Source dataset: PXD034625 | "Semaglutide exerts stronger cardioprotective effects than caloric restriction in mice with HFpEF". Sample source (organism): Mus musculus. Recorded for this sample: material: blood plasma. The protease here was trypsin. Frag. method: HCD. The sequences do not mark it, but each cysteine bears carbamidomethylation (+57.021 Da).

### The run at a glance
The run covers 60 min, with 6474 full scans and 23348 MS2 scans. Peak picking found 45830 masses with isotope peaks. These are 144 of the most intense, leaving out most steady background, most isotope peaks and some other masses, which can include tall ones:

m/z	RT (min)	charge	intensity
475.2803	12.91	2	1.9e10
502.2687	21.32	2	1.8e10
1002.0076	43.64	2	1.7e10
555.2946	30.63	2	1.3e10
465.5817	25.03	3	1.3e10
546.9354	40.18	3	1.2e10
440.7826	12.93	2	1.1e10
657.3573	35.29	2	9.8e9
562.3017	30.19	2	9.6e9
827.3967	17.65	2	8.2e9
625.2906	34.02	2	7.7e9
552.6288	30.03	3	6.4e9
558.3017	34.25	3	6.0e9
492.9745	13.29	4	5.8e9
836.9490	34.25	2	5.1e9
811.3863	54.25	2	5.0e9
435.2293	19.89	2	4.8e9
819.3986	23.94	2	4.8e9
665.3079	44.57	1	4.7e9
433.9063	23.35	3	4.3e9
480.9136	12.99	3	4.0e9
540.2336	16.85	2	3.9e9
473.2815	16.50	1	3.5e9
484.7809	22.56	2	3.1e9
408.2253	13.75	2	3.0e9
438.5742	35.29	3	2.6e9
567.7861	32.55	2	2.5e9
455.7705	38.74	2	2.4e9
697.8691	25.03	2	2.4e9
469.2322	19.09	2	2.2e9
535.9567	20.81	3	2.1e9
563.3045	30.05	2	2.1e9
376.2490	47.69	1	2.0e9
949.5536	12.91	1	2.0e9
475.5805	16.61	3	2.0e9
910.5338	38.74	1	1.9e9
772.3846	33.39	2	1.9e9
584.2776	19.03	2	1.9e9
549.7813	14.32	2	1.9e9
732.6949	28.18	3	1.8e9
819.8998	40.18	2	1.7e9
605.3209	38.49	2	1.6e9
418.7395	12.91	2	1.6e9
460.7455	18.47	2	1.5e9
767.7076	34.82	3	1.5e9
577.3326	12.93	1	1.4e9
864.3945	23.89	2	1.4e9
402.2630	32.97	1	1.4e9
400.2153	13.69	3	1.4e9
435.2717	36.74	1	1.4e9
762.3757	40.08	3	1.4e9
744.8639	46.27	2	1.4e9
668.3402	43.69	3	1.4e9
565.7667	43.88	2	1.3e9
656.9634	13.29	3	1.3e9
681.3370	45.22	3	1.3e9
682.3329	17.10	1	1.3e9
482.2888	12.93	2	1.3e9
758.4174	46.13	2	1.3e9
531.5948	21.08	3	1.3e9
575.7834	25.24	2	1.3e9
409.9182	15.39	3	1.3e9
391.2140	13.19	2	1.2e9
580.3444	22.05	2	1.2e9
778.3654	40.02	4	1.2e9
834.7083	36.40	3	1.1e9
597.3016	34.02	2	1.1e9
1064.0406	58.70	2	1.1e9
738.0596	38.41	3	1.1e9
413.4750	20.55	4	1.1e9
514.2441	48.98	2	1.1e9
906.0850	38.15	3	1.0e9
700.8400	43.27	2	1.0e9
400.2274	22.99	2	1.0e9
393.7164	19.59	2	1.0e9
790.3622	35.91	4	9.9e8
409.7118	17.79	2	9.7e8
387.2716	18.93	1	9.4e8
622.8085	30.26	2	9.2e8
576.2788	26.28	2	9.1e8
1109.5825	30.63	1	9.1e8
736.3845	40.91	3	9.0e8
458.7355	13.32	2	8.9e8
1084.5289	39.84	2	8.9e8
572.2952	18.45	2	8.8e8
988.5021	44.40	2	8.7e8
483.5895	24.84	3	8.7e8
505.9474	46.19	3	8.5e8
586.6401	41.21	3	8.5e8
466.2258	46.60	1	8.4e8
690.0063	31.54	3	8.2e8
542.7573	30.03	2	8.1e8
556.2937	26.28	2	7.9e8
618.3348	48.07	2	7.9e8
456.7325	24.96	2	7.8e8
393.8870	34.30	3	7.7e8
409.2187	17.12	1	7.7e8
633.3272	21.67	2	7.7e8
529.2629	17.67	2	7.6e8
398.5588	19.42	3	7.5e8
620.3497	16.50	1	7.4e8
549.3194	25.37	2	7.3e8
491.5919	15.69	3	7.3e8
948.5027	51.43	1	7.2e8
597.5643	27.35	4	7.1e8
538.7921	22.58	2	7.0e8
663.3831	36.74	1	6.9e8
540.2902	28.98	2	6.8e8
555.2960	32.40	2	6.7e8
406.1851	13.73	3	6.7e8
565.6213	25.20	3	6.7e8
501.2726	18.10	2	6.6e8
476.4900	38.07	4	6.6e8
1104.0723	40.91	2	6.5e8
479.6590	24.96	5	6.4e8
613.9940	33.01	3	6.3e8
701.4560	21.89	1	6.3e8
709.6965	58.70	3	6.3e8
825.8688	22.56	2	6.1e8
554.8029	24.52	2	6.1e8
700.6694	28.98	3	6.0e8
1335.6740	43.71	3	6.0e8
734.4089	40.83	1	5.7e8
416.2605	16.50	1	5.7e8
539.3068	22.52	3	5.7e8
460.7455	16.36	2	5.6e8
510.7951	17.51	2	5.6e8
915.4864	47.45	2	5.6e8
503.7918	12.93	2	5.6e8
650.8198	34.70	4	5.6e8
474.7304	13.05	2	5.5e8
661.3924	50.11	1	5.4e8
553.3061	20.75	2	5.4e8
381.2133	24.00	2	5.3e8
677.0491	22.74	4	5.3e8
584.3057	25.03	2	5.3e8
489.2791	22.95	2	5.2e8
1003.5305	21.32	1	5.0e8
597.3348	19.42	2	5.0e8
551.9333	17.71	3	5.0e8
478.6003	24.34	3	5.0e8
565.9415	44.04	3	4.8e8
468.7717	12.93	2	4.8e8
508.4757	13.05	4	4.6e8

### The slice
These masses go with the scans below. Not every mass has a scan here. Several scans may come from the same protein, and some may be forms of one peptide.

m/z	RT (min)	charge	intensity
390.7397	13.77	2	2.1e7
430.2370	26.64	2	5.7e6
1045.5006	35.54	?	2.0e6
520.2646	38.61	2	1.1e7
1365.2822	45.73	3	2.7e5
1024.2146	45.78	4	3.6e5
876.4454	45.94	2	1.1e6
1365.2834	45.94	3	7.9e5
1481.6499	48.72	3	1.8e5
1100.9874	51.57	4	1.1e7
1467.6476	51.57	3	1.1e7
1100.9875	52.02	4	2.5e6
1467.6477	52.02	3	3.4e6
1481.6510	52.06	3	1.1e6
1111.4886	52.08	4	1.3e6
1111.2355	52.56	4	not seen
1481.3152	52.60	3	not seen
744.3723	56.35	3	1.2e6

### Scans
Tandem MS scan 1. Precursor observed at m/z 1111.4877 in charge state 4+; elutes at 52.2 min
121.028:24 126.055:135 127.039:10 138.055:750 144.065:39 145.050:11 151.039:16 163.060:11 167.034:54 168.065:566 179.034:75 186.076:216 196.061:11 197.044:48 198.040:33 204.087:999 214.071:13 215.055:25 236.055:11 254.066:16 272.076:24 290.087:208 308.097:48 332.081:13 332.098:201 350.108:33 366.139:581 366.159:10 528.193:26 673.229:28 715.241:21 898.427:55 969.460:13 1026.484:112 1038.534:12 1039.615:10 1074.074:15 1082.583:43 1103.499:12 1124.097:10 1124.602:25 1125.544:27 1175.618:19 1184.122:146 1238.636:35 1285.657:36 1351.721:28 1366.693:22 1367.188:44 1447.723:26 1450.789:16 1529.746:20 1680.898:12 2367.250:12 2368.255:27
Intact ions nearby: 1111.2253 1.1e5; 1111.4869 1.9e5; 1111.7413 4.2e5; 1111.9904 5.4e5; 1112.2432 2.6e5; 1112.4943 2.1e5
Explained peaks: 898.427 [y8], 969.460 [y9], 1026.484 [y10], 1125.544 [y11], 1238.636 [y12], 1351.721 [y13], 1450.789 [y14], 1039.615 [b10], 138.055 [HexNAc fragment oxonium], 144.065 [HexNAc fragment oxonium], 168.065 [HexNAc-2H2O oxonium], 186.076 [HexNAc-H2O oxonium], 204.087 [HexNAc oxonium], 290.087 [NeuGc-H2O oxonium], 308.097 [NeuGc oxonium], 366.139 [HexHexNAc oxonium], 528.193 [Hex2HexNAc oxonium], 1082.583 [Y0 2+], 1184.122 [Y1 2+], 1285.657 [Y2 2+], 1366.693 [Y3 2+], 1447.723 [Y4 2+], 2367.250 [Y1], 1367.188 [Y3 2+ M+1], 2368.255 [Y1 M+1]
First choice: VN[+2277.7888]GTLTQVLLVGAPTHDDVSK isolated at M+1 (highly likely)
From: Phosphatidylinositol-glycan-specific phospholipase D (Gpld1, O70362)

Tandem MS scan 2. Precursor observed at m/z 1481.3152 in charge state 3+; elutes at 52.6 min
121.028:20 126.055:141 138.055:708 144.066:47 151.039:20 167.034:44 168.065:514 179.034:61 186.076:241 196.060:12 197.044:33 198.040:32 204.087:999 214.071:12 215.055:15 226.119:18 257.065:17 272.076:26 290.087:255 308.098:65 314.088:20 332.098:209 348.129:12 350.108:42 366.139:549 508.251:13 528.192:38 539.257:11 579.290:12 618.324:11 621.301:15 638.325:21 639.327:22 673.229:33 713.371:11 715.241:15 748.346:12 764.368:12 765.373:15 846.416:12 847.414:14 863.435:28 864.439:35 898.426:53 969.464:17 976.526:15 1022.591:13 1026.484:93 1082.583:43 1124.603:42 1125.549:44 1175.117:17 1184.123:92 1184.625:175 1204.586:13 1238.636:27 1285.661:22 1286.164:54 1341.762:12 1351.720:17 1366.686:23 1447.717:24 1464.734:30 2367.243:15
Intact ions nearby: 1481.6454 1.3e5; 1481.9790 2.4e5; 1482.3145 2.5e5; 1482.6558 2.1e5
Explained peaks: 898.426 [y8], 969.464 [y9], 1026.484 [y10], 1125.549 [y11], 1238.636 [y12], 1351.720 [y13], 1022.591 [b10-NH3], 138.055 [HexNAc fragment oxonium], 144.066 [HexNAc fragment oxonium], 168.065 [HexNAc-2H2O oxonium], 186.076 [HexNAc-H2O oxonium], 204.087 [HexNAc oxonium], 290.087 [NeuGc-H2O oxonium], 308.098 [NeuGc oxonium], 366.139 [HexHexNAc oxonium], 528.192 [Hex2HexNAc oxonium], 1082.583 [Y0 2+], 1184.123 [Y1 2+], 1285.661 [Y2 2+], 1366.686 [Y3 2+], 1447.717 [Y4 2+], 2367.243 [Y1], 226.119 [internal GAP], 1184.625 [Y1 2+ M+1], 1286.164 [Y2 2+ M+1]
First choice: VN[+2277.7888]GTLTQVLLVGAPTHDDVSK (highly likely)
From: Phosphatidylinositol-glycan-specific phospholipase D (Gpld1, O70362)

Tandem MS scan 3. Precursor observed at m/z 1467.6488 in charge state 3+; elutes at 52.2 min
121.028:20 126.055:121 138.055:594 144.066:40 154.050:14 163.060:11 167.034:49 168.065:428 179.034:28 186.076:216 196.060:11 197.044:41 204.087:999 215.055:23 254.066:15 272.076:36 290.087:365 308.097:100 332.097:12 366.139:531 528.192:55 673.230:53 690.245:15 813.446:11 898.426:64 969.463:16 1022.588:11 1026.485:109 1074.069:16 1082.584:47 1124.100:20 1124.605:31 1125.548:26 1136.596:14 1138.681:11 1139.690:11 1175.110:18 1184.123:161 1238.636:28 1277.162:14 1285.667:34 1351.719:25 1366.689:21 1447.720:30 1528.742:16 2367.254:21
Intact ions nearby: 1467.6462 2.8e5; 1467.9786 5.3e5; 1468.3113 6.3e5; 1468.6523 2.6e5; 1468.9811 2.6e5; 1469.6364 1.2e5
Explained peaks: 898.426 [y8], 969.463 [y9], 1026.485 [y10], 1125.548 [y11], 1238.636 [y12], 1351.719 [y13], 813.446 [b8], 1138.681 [b11], 1022.588 [b10-NH3], 138.055 [HexNAc fragment oxonium], 144.066 [HexNAc fragment oxonium], 168.065 [HexNAc-2H2O oxonium], 186.076 [HexNAc-H2O oxonium], 204.087 [HexNAc oxonium], 290.087 [NeuGc-H2O oxonium], 308.097 [NeuGc oxonium], 366.139 [HexHexNAc oxonium], 528.192 [Hex2HexNAc oxonium], 1082.584 [Y0 2+], 1184.123 [Y1 2+], 1285.667 [Y2 2+], 1366.689 [Y3 2+], 1447.720 [Y4 2+], 1528.742 [Y5 2+], 2367.254 [Y1], 1139.690 [b11 M+1]
First choice: VN[+2236.7623]GTLTQVLLVGAPTHDDVSK (highly likely)
From: Phosphatidylinositol-glycan-specific phospholipase D (Gpld1, O70362)

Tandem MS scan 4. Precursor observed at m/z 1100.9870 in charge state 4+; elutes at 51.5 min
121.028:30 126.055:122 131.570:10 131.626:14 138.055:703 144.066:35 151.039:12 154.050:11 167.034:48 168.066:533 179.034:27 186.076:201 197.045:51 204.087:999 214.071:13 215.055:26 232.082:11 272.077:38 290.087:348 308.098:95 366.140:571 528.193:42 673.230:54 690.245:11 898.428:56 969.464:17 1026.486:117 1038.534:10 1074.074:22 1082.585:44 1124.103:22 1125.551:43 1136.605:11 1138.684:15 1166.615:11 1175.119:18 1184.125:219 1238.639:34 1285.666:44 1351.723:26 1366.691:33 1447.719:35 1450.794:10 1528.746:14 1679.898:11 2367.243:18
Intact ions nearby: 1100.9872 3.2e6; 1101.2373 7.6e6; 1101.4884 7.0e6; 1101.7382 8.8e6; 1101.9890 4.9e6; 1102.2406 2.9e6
Explained peaks: 898.428 [y8], 969.464 [y9], 1026.486 [y10], 1125.551 [y11], 1238.639 [y12], 1351.723 [y13], 1450.794 [y14], 1679.898 [y16], 1138.684 [b11], 138.055 [HexNAc fragment oxonium], 144.066 [HexNAc fragment oxonium], 168.066 [HexNAc-2H2O oxonium], 186.076 [HexNAc-H2O oxonium], 204.087 [HexNAc oxonium], 290.087 [NeuGc-H2O oxonium], 308.098 [NeuGc oxonium], 366.140 [HexHexNAc oxonium], 528.193 [Hex2HexNAc oxonium], 1082.585 [Y0 2+], 1184.125 [Y1 2+], 1285.666 [Y2 2+], 1366.691 [Y3 2+], 1447.719 [Y4 2+], 1528.746 [Y5 2+], 2367.243 [Y1]
First choice: VN[+2236.7623]GTLTQVLLVGAPTHDDVSK (highly likely)
From: Phosphatidylinositol-glycan-specific phospholipase D (Gpld1, O70362)

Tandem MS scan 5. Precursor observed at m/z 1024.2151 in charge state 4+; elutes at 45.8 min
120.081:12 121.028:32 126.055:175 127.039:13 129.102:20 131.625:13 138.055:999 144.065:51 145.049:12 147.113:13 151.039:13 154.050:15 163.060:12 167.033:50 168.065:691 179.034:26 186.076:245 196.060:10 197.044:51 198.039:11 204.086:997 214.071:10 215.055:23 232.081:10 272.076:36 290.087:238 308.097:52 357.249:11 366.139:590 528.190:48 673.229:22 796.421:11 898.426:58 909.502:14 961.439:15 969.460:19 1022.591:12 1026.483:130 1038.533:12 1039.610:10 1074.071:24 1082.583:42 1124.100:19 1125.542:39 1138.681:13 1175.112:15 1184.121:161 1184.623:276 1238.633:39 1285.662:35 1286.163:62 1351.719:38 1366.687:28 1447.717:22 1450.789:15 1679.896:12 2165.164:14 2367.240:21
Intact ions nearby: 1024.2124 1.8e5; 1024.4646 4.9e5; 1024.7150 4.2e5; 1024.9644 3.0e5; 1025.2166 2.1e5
Explained peaks: 147.113 [y1], 898.426 [y8], 969.460 [y9], 1026.483 [y10], 1125.542 [y11], 1238.633 [y12], 1351.719 [y13], 1450.789 [y14], 1679.896 [y16], 1039.610 [b10], 1138.681 [b11], 129.102 [y1-H2O], 796.421 [b8-NH3], 909.502 [b9-NH3], 1022.591 [b10-NH3], 138.055 [HexNAc fragment oxonium], 144.065 [HexNAc fragment oxonium], 168.065 [HexNAc-2H2O oxonium], 186.076 [HexNAc-H2O oxonium], 204.086 [HexNAc oxonium], 290.087 [NeuGc-H2O oxonium], 308.097 [NeuGc oxonium], 366.139 [HexHexNAc oxonium], 528.190 [Hex2HexNAc oxonium], 1082.583 [Y0 2+], 1184.121 [Y1 2+], 1285.662 [Y2 2+], 1366.687 [Y3 2+], 1447.717 [Y4 2+], 2367.240 [Y1], 1184.623 [Y1 2+ M+1], 1286.163 [Y2 2+ M+1]
First choice: VN[+1929.6719]GTLTQVLLVGAPTHDDVSK (highly likely)
From: Phosphatidylinositol-glycan-specific phospholipase D (Gpld1, O70362)

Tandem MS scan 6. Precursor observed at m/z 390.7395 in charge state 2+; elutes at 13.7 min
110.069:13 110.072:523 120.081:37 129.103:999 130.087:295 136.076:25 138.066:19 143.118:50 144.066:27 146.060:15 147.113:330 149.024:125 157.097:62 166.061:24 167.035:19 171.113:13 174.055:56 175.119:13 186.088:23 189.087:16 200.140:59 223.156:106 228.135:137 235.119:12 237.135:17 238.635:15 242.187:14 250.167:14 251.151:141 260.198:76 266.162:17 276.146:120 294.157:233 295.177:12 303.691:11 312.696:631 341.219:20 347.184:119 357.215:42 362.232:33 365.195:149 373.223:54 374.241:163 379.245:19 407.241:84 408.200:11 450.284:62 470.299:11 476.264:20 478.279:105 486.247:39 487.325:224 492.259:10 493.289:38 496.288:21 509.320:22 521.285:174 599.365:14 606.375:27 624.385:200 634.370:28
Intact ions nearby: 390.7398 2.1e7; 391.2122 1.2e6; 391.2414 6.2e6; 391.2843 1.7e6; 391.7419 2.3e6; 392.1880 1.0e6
Explained peaks: 147.113 [y1], 260.198 [y2], 374.241 [y3], 487.325 [y4], 624.385 [y5], 312.696 [y5 2+], 362.232 [y6 2+], 157.097 [b2], 294.157 [b3], 407.241 [b4], 521.285 [b5], 634.370 [b6], 130.087 [y1-NH3], 242.187 [y2-H2O], 357.215 [y3-NH3], 470.299 [y4-NH3], 276.146 [b3-H2O], 129.103 [a2], 266.162 [a3], 379.245 [a4], 493.289 [a5], 606.375 [a6], 200.140 [internal IN-CO], 223.156 [internal HI-CO], 228.135 [internal IN], 237.135 [internal VH], 251.151 [internal HI], 341.219 [internal INI], 365.195 [internal HIN], 478.279 [internal HINI], 110.072 [imm(H)]
First choice: GVHINIK (almost certain)
From: Tyrosine-protein kinase Mer (Mertk, Q60805)

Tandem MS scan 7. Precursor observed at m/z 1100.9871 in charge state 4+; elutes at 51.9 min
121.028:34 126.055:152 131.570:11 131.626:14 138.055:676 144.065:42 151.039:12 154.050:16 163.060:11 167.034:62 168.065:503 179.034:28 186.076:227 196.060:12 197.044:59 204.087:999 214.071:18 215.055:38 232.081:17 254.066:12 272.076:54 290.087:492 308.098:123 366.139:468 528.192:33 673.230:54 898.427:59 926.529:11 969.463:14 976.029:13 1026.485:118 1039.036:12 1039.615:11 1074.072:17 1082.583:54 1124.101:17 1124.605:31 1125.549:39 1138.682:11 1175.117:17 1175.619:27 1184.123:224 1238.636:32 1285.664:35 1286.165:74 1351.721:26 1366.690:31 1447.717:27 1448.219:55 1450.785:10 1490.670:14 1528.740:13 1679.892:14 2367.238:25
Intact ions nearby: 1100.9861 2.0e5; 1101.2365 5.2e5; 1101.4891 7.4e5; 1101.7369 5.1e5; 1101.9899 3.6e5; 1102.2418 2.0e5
Explained peaks: 898.427 [y8], 969.463 [y9], 1026.485 [y10], 1125.549 [y11], 1238.636 [y12], 1351.721 [y13], 1450.785 [y14], 1679.892 [y16], 976.029 [y19 2+], 926.529 [b9], 1039.615 [b10], 1138.682 [b11], 138.055 [HexNAc fragment oxonium], 144.065 [HexNAc fragment oxonium], 168.065 [HexNAc-2H2O oxonium], 186.076 [HexNAc-H2O oxonium], 204.087 [HexNAc oxonium], 290.087 [NeuGc-H2O oxonium], 308.098 [NeuGc oxonium], 366.139 [HexHexNAc oxonium], 528.192 [Hex2HexNAc oxonium], 1082.583 [Y0 2+], 1184.123 [Y1 2+], 1285.664 [Y2 2+], 1366.690 [Y3 2+], 1447.717 [Y4 2+], 1528.740 [Y5 2+], 2367.238 [Y1], 1286.165 [Y2 2+ M+1], 1448.219 [Y4 2+ M+1]
First choice: VN[+2236.7623]GTLTQVLLVGAPTHDDVSK (highly likely)
From: Phosphatidylinositol-glycan-specific phospholipase D (Gpld1, O70362)

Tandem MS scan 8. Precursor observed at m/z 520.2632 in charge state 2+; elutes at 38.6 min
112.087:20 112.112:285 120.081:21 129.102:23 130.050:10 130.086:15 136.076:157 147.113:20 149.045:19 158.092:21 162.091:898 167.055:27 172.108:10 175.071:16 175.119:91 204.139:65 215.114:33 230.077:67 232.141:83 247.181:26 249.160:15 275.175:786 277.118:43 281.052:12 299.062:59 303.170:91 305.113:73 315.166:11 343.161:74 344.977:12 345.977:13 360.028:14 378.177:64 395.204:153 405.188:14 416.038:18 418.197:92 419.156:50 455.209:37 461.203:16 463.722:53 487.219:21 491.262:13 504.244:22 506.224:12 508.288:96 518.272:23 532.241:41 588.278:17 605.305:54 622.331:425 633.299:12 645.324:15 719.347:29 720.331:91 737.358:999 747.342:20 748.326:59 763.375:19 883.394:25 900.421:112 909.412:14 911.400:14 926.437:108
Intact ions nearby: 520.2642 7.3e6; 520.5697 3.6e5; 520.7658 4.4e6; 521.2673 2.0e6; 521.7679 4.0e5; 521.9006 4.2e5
Explained peaks: 175.119 [y1], 232.141 [y2], 395.204 [y3], 508.288 [y4], 622.331 [y5], 737.358 [y6], 900.421 [y7], 303.170 [b2], 418.197 [b3], 532.241 [b4], 645.324 [b5], 158.092 [y1-NH3], 215.114 [y2-NH3], 378.177 [y3-NH3], 491.262 [y4-NH3], 605.305 [y5-NH3], 719.347 [y6-H2O], 720.331 [y6-NH3], 883.394 [y7-NH3], 112.112 [a1], 275.175 [a2], 504.244 [a4], 230.077 [internal DN], 343.161 [internal DNL], 506.224 [internal YDNL], 112.087 [imm(R-NH3)], 136.076 [imm(Y)]
First choice: [+26.0157]-IYDNLYGR (highly likely)
From: Phosphatidylinositol-glycan-specific phospholipase D (Gpld1, O70362)

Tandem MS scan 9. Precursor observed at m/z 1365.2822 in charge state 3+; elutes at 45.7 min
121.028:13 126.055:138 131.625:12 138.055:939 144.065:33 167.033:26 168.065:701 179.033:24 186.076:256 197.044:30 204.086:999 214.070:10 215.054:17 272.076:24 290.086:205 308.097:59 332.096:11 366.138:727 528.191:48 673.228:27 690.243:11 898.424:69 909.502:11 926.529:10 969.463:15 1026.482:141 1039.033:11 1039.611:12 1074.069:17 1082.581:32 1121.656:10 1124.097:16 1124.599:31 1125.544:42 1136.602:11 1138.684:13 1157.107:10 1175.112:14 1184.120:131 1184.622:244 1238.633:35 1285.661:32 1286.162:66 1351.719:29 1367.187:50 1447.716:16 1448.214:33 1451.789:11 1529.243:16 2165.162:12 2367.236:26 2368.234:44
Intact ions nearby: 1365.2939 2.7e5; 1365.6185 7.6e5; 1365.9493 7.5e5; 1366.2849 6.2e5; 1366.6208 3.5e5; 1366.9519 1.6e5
Explained peaks: 898.424 [y8], 969.463 [y9], 1026.482 [y10], 1125.544 [y11], 1238.633 [y12], 1351.719 [y13], 926.529 [b9], 1039.611 [b10], 1138.684 [b11], 909.502 [b9-NH3], 1121.656 [b11-NH3], 138.055 [HexNAc fragment oxonium], 144.065 [HexNAc fragment oxonium], 168.065 [HexNAc-2H2O oxonium], 186.076 [HexNAc-H2O oxonium], 204.086 [HexNAc oxonium], 290.086 [NeuGc-H2O oxonium], 308.097 [NeuGc oxonium], 366.138 [HexHexNAc oxonium], 528.191 [Hex2HexNAc oxonium], 1082.581 [Y0 2+], 1184.120 [Y1 2+], 1285.661 [Y2 2+], 1447.716 [Y4 2+], 2367.236 [Y1], 1184.622 [Y1 2+ M+1], 1286.162 [Y2 2+ M+1], 1448.214 [Y4 2+ M+1], 2368.234 [Y1 M+1]
First choice: VN[+1929.6719]GTLTQVLLVGAPTHDDVSK (highly likely)
From: Phosphatidylinositol-glycan-specific phospholipase D (Gpld1, O70362)

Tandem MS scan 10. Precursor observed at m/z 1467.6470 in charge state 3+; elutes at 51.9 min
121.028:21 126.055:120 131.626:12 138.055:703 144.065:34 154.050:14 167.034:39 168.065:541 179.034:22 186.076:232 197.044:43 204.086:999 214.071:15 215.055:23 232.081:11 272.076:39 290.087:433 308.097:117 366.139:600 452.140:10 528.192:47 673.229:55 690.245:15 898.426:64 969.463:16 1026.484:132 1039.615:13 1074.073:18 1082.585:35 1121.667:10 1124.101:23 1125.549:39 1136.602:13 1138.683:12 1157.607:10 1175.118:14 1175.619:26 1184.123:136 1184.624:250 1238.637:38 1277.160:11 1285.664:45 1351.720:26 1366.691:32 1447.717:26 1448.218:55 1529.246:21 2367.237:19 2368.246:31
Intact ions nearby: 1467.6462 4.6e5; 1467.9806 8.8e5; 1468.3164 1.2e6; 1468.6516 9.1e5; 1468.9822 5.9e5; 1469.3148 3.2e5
Explained peaks: 898.426 [y8], 969.463 [y9], 1026.484 [y10], 1125.549 [y11], 1238.637 [y12], 1351.720 [y13], 1039.615 [b10], 1138.683 [b11], 138.055 [HexNAc fragment oxonium], 144.065 [HexNAc fragment oxonium], 168.065 [HexNAc-2H2O oxonium], 186.076 [HexNAc-H2O oxonium], 204.086 [HexNAc oxonium], 290.087 [NeuGc-H2O oxonium], 308.097 [NeuGc oxonium], 366.139 [HexHexNAc oxonium], 528.192 [Hex2HexNAc oxonium], 1082.585 [Y0 2+], 1184.123 [Y1 2+], 1285.664 [Y2 2+], 1366.691 [Y3 2+], 1447.717 [Y4 2+], 2367.237 [Y1], 1184.624 [Y1 2+ M+1], 1448.218 [Y4 2+ M+1], 2368.246 [Y1 M+1]
First choice: VN[+2236.7623]GTLTQVLLVGAPTHDDVSK (highly likely)
From: Phosphatidylinositol-glycan-specific phospholipase D (Gpld1, O70362)

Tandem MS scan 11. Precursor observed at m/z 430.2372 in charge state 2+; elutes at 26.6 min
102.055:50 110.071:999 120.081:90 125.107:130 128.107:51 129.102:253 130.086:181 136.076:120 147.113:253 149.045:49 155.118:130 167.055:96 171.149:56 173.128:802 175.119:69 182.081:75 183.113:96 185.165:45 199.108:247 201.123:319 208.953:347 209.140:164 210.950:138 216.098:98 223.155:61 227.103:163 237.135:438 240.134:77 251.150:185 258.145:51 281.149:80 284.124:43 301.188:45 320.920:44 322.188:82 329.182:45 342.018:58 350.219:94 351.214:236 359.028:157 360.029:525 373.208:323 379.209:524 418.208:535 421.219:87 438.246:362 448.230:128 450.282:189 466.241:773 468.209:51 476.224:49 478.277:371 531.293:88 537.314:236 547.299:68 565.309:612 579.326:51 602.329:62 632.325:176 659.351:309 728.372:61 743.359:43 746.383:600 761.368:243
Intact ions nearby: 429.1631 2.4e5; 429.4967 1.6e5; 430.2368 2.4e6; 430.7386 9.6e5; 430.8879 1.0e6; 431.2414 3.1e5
Explained peaks: 182.081 [y1], 281.149 [y2], 418.208 [y3], 531.293 [y4], 602.329 [y5], 659.351 [y6], 746.383 [y7], 201.123 [b2], 258.145 [b3], 329.182 [b4], 579.326 [b6], 728.372 [y7-H2O], 183.113 [b2-H2O], 240.134 [b3-H2O], 173.128 [a2], 301.188 [a4], 216.098 [internal SGA], 322.188 [internal ALH], 350.219 [internal LHV], 379.209 [internal GALH], 110.071 [imm(H)], 136.076 [imm(Y)]
First choice: LSGALHVY (almost certain)
From: Phosphatidylinositol-glycan-specific phospholipase D (Gpld1, O70362)

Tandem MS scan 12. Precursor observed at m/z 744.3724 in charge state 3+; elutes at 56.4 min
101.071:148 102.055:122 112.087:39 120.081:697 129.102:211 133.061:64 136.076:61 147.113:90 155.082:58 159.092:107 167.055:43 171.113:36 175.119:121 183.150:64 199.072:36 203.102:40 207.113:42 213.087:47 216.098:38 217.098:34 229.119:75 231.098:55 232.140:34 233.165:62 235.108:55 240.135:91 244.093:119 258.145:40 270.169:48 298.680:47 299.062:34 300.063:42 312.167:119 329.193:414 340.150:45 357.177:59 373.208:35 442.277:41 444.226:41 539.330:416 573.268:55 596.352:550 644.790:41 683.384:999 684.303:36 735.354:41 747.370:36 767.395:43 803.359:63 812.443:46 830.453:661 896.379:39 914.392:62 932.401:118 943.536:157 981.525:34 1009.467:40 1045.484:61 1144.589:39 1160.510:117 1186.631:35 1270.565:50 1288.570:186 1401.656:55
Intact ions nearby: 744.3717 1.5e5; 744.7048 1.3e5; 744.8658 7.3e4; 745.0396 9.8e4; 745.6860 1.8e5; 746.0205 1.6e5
Explained peaks: 175.119 [y1], 232.140 [y2], 329.193 [y3], 442.277 [y4], 539.330 [y5], 270.169 [y5 2+], 596.352 [y6], 298.680 [y6 2+], 683.384 [y7], 830.453 [y8], 943.536 [y9], 1186.631 [y11], 258.145 [b2], 444.226 [b3], 573.268 [b4], 803.359 [b6], 932.401 [b7], 1045.484 [b8], 1160.510 [b9], 1288.570 [b10], 644.790 [b10 2+], 1401.656 [b11], 312.167 [y3-NH3], 812.443 [y8-H2O], 240.135 [b2-H2O], 684.303 [b5-H2O], 914.392 [b7-H2O], 1270.565 [b10-H2O], 102.055 [a1], 155.082 [internal GP], 203.102 [internal ET-CO], 207.113 [internal FS-CO], 213.087 [internal ET-H2O], 216.098 [internal DQ-CO], 217.098 [internal FS-H2O], 229.119 [internal LD], 231.098 [internal ET], 235.108 [internal FS], 244.093 [internal DQ], 357.177 [internal LDQ], 101.071 [imm(Q)], 112.087 [imm(R-NH3)], 120.081 [imm(F)], 159.092 [imm(W)]
First choice: EKWEETELDQLFSGPLPGR (almost certain)
From: Tyrosine-protein kinase Mer (Mertk, Q60805)

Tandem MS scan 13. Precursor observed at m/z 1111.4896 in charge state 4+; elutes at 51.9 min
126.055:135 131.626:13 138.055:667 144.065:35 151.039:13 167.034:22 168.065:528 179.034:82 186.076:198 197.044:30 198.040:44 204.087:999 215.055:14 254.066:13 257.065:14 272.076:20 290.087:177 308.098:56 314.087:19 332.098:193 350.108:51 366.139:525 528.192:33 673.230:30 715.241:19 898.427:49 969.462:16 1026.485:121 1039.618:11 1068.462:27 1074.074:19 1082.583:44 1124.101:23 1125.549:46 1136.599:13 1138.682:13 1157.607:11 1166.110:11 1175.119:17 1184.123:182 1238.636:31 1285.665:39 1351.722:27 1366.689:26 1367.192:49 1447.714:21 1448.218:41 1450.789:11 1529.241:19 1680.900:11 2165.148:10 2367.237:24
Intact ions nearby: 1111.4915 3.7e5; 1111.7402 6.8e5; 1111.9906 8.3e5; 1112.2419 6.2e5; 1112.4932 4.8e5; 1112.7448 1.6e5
Explained peaks: 898.427 [y8], 969.462 [y9], 1026.485 [y10], 1125.549 [y11], 1238.636 [y12], 1351.722 [y13], 1450.789 [y14], 1039.618 [b10], 1138.682 [b11], 138.055 [HexNAc fragment oxonium], 144.065 [HexNAc fragment oxonium], 168.065 [HexNAc-2H2O oxonium], 186.076 [HexNAc-H2O oxonium], 204.087 [HexNAc oxonium], 290.087 [NeuGc-H2O oxonium], 308.098 [NeuGc oxonium], 366.139 [HexHexNAc oxonium], 528.192 [Hex2HexNAc oxonium], 1082.583 [Y0 2+], 1184.123 [Y1 2+], 1285.665 [Y2 2+], 1366.689 [Y3 2+], 1447.714 [Y4 2+], 2367.237 [Y1], 1367.192 [Y3 2+ M+1], 1448.218 [Y4 2+ M+1]
First choice: VN[+2277.7888]GTLTQVLLVGAPTHDDVSK isolated at M+1 (highly likely)
From: Phosphatidylinositol-glycan-specific phospholipase D (Gpld1, O70362)

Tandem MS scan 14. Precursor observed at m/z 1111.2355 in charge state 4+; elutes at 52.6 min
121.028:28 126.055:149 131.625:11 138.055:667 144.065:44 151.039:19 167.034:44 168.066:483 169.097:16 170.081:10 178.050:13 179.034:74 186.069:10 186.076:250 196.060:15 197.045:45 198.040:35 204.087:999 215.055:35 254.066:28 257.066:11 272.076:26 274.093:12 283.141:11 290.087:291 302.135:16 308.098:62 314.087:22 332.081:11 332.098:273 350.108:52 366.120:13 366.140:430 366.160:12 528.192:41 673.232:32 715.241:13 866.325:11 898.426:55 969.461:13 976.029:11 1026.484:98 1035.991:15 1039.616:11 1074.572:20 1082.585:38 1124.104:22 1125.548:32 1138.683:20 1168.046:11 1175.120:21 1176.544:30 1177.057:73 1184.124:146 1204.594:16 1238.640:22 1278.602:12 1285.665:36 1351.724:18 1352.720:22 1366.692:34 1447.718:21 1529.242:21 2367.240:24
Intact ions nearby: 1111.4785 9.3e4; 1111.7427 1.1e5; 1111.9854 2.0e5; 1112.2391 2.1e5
Explained peaks: 898.426 [y8], 969.461 [y9], 1026.484 [y10], 1125.548 [y11], 1238.640 [y12], 1351.724 [y13], 976.029 [y19 2+], 1039.616 [b10], 1138.683 [b11], 138.055 [HexNAc fragment oxonium], 144.065 [HexNAc fragment oxonium], 168.066 [HexNAc-2H2O oxonium], 186.076 [HexNAc-H2O oxonium], 204.087 [HexNAc oxonium], 290.087 [NeuGc-H2O oxonium], 308.098 [NeuGc oxonium], 366.140 [HexHexNAc oxonium], 528.192 [Hex2HexNAc oxonium], 1082.585 [Y0 2+], 1184.124 [Y1 2+], 1285.665 [Y2 2+], 1366.692 [Y3 2+], 1447.718 [Y4 2+], 2367.240 [Y1], 169.097 [internal AP], 302.135 [internal DVS], 1352.720 [y13 M+1]
First choice: VN[+2277.7888]GTLTQVLLVGAPTHDDVSK (highly likely)
From: Phosphatidylinositol-glycan-specific phospholipase D (Gpld1, O70362)

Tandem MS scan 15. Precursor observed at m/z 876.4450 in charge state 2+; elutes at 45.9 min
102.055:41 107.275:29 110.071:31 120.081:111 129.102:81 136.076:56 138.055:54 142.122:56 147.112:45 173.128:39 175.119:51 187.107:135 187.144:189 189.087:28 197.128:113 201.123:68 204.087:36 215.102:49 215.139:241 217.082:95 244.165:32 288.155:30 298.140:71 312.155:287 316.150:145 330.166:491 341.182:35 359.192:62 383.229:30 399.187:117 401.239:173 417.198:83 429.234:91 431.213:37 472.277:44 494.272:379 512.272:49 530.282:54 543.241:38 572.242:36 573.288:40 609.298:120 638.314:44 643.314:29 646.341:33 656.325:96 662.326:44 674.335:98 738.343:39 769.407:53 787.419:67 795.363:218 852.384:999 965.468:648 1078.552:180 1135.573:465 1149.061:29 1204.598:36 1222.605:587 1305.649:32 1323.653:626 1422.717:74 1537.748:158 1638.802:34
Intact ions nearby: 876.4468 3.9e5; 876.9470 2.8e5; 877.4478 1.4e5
Explained peaks: 494.272 [y4], 609.298 [y5], 738.343 [y6], 795.363 [y7], 852.384 [y8], 965.468 [y9], 1078.552 [y10], 1135.573 [y11], 1222.605 [y12], 1323.653 [y13], 662.326 [y13 2+], 1422.717 [y14], 1537.748 [y15], 1638.802 [y16], 215.139 [b2], 330.166 [b3], 429.234 [b4], 530.282 [b5], 674.335 [b7], 787.419 [b8], 1204.598 [y12-H2O], 1305.649 [y13-H2O], 197.128 [b2-H2O], 312.155 [b3-H2O], 512.272 [b5-H2O], 656.325 [b7-H2O], 769.407 [b8-H2O], 187.144 [a2], 401.239 [a4], 646.341 [a7], 173.128 [internal VT-CO], 187.107 [internal DV-CO], 189.087 [internal TS], 201.123 [internal VT], 215.102 [internal DV], 217.082 [internal TD], 288.155 [internal VTS], 298.140 [internal TDV-H2O], 316.150 [internal TDV], 359.192 [internal TSGL], 417.198 [internal TDVT], 102.055 [imm(E)], 136.076 [imm(Y)]
First choice: ITDVTSGLLGGEDGRVY (almost certain)
From: Phosphatidylinositol-glycan-specific phospholipase D (Gpld1, O70362)

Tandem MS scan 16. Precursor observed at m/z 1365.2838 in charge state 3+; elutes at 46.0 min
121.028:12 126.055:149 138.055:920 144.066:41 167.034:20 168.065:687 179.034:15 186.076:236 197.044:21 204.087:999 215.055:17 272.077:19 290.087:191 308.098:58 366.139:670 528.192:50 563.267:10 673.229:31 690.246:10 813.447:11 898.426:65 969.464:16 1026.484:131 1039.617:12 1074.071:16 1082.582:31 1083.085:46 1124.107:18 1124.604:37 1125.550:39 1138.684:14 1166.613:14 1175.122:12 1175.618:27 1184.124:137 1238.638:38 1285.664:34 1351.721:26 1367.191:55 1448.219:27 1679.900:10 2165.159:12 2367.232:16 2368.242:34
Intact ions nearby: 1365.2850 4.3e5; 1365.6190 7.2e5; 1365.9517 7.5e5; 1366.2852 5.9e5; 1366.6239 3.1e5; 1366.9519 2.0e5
Explained peaks: 563.267 [y5], 898.426 [y8], 969.464 [y9], 1026.484 [y10], 1125.550 [y11], 1238.638 [y12], 1351.721 [y13], 1679.900 [y16], 813.447 [b8], 1039.617 [b10], 1138.684 [b11], 138.055 [HexNAc fragment oxonium], 144.066 [HexNAc fragment oxonium], 168.065 [HexNAc-2H2O oxonium], 186.076 [HexNAc-H2O oxonium], 204.087 [HexNAc oxonium], 290.087 [NeuGc-H2O oxonium], 308.098 [NeuGc oxonium], 366.139 [HexHexNAc oxonium], 528.192 [Hex2HexNAc oxonium], 1082.582 [Y0 2+], 1184.124 [Y1 2+], 1285.664 [Y2 2+], 2367.232 [Y1], 1083.085 [Y0 2+ M+1], 2368.242 [Y1 M+1]
First choice: VN[+1929.6719]GTLTQVLLVGAPTHDDVSK (highly likely)
From: Phosphatidylinositol-glycan-specific phospholipase D (Gpld1, O70362)

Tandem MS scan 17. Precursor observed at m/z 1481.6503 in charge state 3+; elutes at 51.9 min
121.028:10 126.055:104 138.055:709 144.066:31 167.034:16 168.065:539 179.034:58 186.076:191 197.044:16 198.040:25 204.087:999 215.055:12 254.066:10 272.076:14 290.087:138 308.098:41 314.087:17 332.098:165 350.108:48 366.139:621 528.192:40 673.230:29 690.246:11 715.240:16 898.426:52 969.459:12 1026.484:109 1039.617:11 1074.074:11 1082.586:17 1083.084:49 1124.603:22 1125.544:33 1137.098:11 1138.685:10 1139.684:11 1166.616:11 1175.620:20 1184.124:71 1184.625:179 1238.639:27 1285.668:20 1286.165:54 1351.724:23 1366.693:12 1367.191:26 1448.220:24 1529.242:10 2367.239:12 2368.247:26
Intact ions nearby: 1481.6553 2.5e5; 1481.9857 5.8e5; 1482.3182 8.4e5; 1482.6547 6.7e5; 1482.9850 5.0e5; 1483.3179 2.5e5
Explained peaks: 898.426 [y8], 969.459 [y9], 1026.484 [y10], 1125.544 [y11], 1238.639 [y12], 1351.724 [y13], 1039.617 [b10], 1138.685 [b11], 138.055 [HexNAc fragment oxonium], 144.066 [HexNAc fragment oxonium], 168.065 [HexNAc-2H2O oxonium], 186.076 [HexNAc-H2O oxonium], 204.087 [HexNAc oxonium], 290.087 [NeuGc-H2O oxonium], 308.098 [NeuGc oxonium], 366.139 [HexHexNAc oxonium], 528.192 [Hex2HexNAc oxonium], 1082.586 [Y0 2+], 1184.124 [Y1 2+], 1285.668 [Y2 2+], 1366.693 [Y3 2+], 2367.239 [Y1], 1083.084 [Y0 2+ M+1], 1139.684 [b11 M+1], 1184.625 [Y1 2+ M+1], 1286.165 [Y2 2+ M+1], 1367.191 [Y3 2+ M+1], 2368.247 [Y1 M+1]
First choice: VN[+2277.7888]GTLTQVLLVGAPTHDDVSK isolated at M+1 (highly likely)
From: Phosphatidylinositol-glycan-specific phospholipase D (Gpld1, O70362)

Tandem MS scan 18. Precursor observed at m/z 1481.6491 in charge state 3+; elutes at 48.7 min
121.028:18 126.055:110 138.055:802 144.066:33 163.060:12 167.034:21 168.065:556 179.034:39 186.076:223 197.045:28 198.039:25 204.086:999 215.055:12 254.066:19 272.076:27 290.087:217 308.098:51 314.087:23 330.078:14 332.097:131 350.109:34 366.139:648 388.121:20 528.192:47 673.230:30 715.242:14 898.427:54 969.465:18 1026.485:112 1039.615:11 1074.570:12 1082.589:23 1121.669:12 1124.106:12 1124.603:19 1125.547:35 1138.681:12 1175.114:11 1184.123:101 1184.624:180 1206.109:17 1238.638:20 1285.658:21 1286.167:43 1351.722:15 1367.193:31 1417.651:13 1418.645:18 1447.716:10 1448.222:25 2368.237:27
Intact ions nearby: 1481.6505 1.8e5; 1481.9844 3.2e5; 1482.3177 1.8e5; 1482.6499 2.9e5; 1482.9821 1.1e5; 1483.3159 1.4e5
Explained peaks: 898.427 [y8], 969.465 [y9], 1026.485 [y10], 1125.547 [y11], 1238.638 [y12], 1351.722 [y13], 1039.615 [b10], 1138.681 [b11], 138.055 [HexNAc fragment oxonium], 144.066 [HexNAc fragment oxonium], 168.065 [HexNAc-2H2O oxonium], 186.076 [HexNAc-H2O oxonium], 204.086 [HexNAc oxonium], 290.087 [NeuGc-H2O oxonium], 308.098 [NeuGc oxonium], 366.139 [HexHexNAc oxonium], 528.192 [Hex2HexNAc oxonium], 1082.589 [Y0 2+], 1184.123 [Y1 2+], 1285.658 [Y2 2+], 1447.716 [Y4 2+], 1184.624 [Y1 2+ M+1], 1286.167 [Y2 2+ M+1], 1448.222 [Y4 2+ M+1]
First choice: VN[+2277.7888]GTLTQVLLVGAPTHDDVSK isolated at M+1 (highly likely)
From: Phosphatidylinositol-glycan-specific phospholipase D (Gpld1, O70362)

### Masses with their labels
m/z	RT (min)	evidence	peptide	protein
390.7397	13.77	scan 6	GVHINIK	Mertk
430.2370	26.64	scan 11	LSGALHVY	Gpld1
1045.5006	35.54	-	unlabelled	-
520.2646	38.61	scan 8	[+26.0157]-IYDNLYGR	Gpld1
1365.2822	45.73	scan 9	VN[+1929.6719]GTLTQVLLVGAPTHDDVSK	Gpld1
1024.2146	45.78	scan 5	VN[+1929.6719]GTLTQVLLVGAPTHDDVSK	Gpld1
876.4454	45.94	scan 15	ITDVTSGLLGGEDGRVY	Gpld1
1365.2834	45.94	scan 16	VN[+1929.6719]GTLTQVLLVGAPTHDDVSK	Gpld1
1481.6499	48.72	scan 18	VN[+2277.7888]GTLTQVLLVGAPTHDDVSK isolated at M+1	Gpld1
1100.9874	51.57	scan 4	VN[+2236.7623]GTLTQVLLVGAPTHDDVSK	Gpld1
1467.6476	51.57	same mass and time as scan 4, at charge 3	VN[+2236.7623]GTLTQVLLVGAPTHDDVSK	Gpld1
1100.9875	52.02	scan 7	VN[+2236.7623]GTLTQVLLVGAPTHDDVSK	Gpld1
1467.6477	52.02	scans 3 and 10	VN[+2236.7623]GTLTQVLLVGAPTHDDVSK	Gpld1
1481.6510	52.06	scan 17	VN[+2277.7888]GTLTQVLLVGAPTHDDVSK isolated at M+1	Gpld1
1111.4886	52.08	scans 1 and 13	VN[+2277.7888]GTLTQVLLVGAPTHDDVSK isolated at M+1	Gpld1
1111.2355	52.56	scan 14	VN[+2277.7888]GTLTQVLLVGAPTHDDVSK	Gpld1
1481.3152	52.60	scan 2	VN[+2277.7888]GTLTQVLLVGAPTHDDVSK	Gpld1
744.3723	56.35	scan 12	EKWEETELDQLFSGPLPGR	Mertk

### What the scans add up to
- Scans 1, 2, 3, 4, 5, 7, 8, 9, 10, 11, 13, 14, 15, 16, 17 and 18: 4 peptides of Phosphatidylinositol-glycan-specific phospholipase D (Gpld1, O70362). These scans cover residues 188-195, 654-674, 740-756 and 825-832 of its 837 residues.
- Scans 6 and 12: 2 peptides of Tyrosine-protein kinase Mer (Mertk, Q60805). These scans cover residues 23-41 and 270-276 of its 994 residues.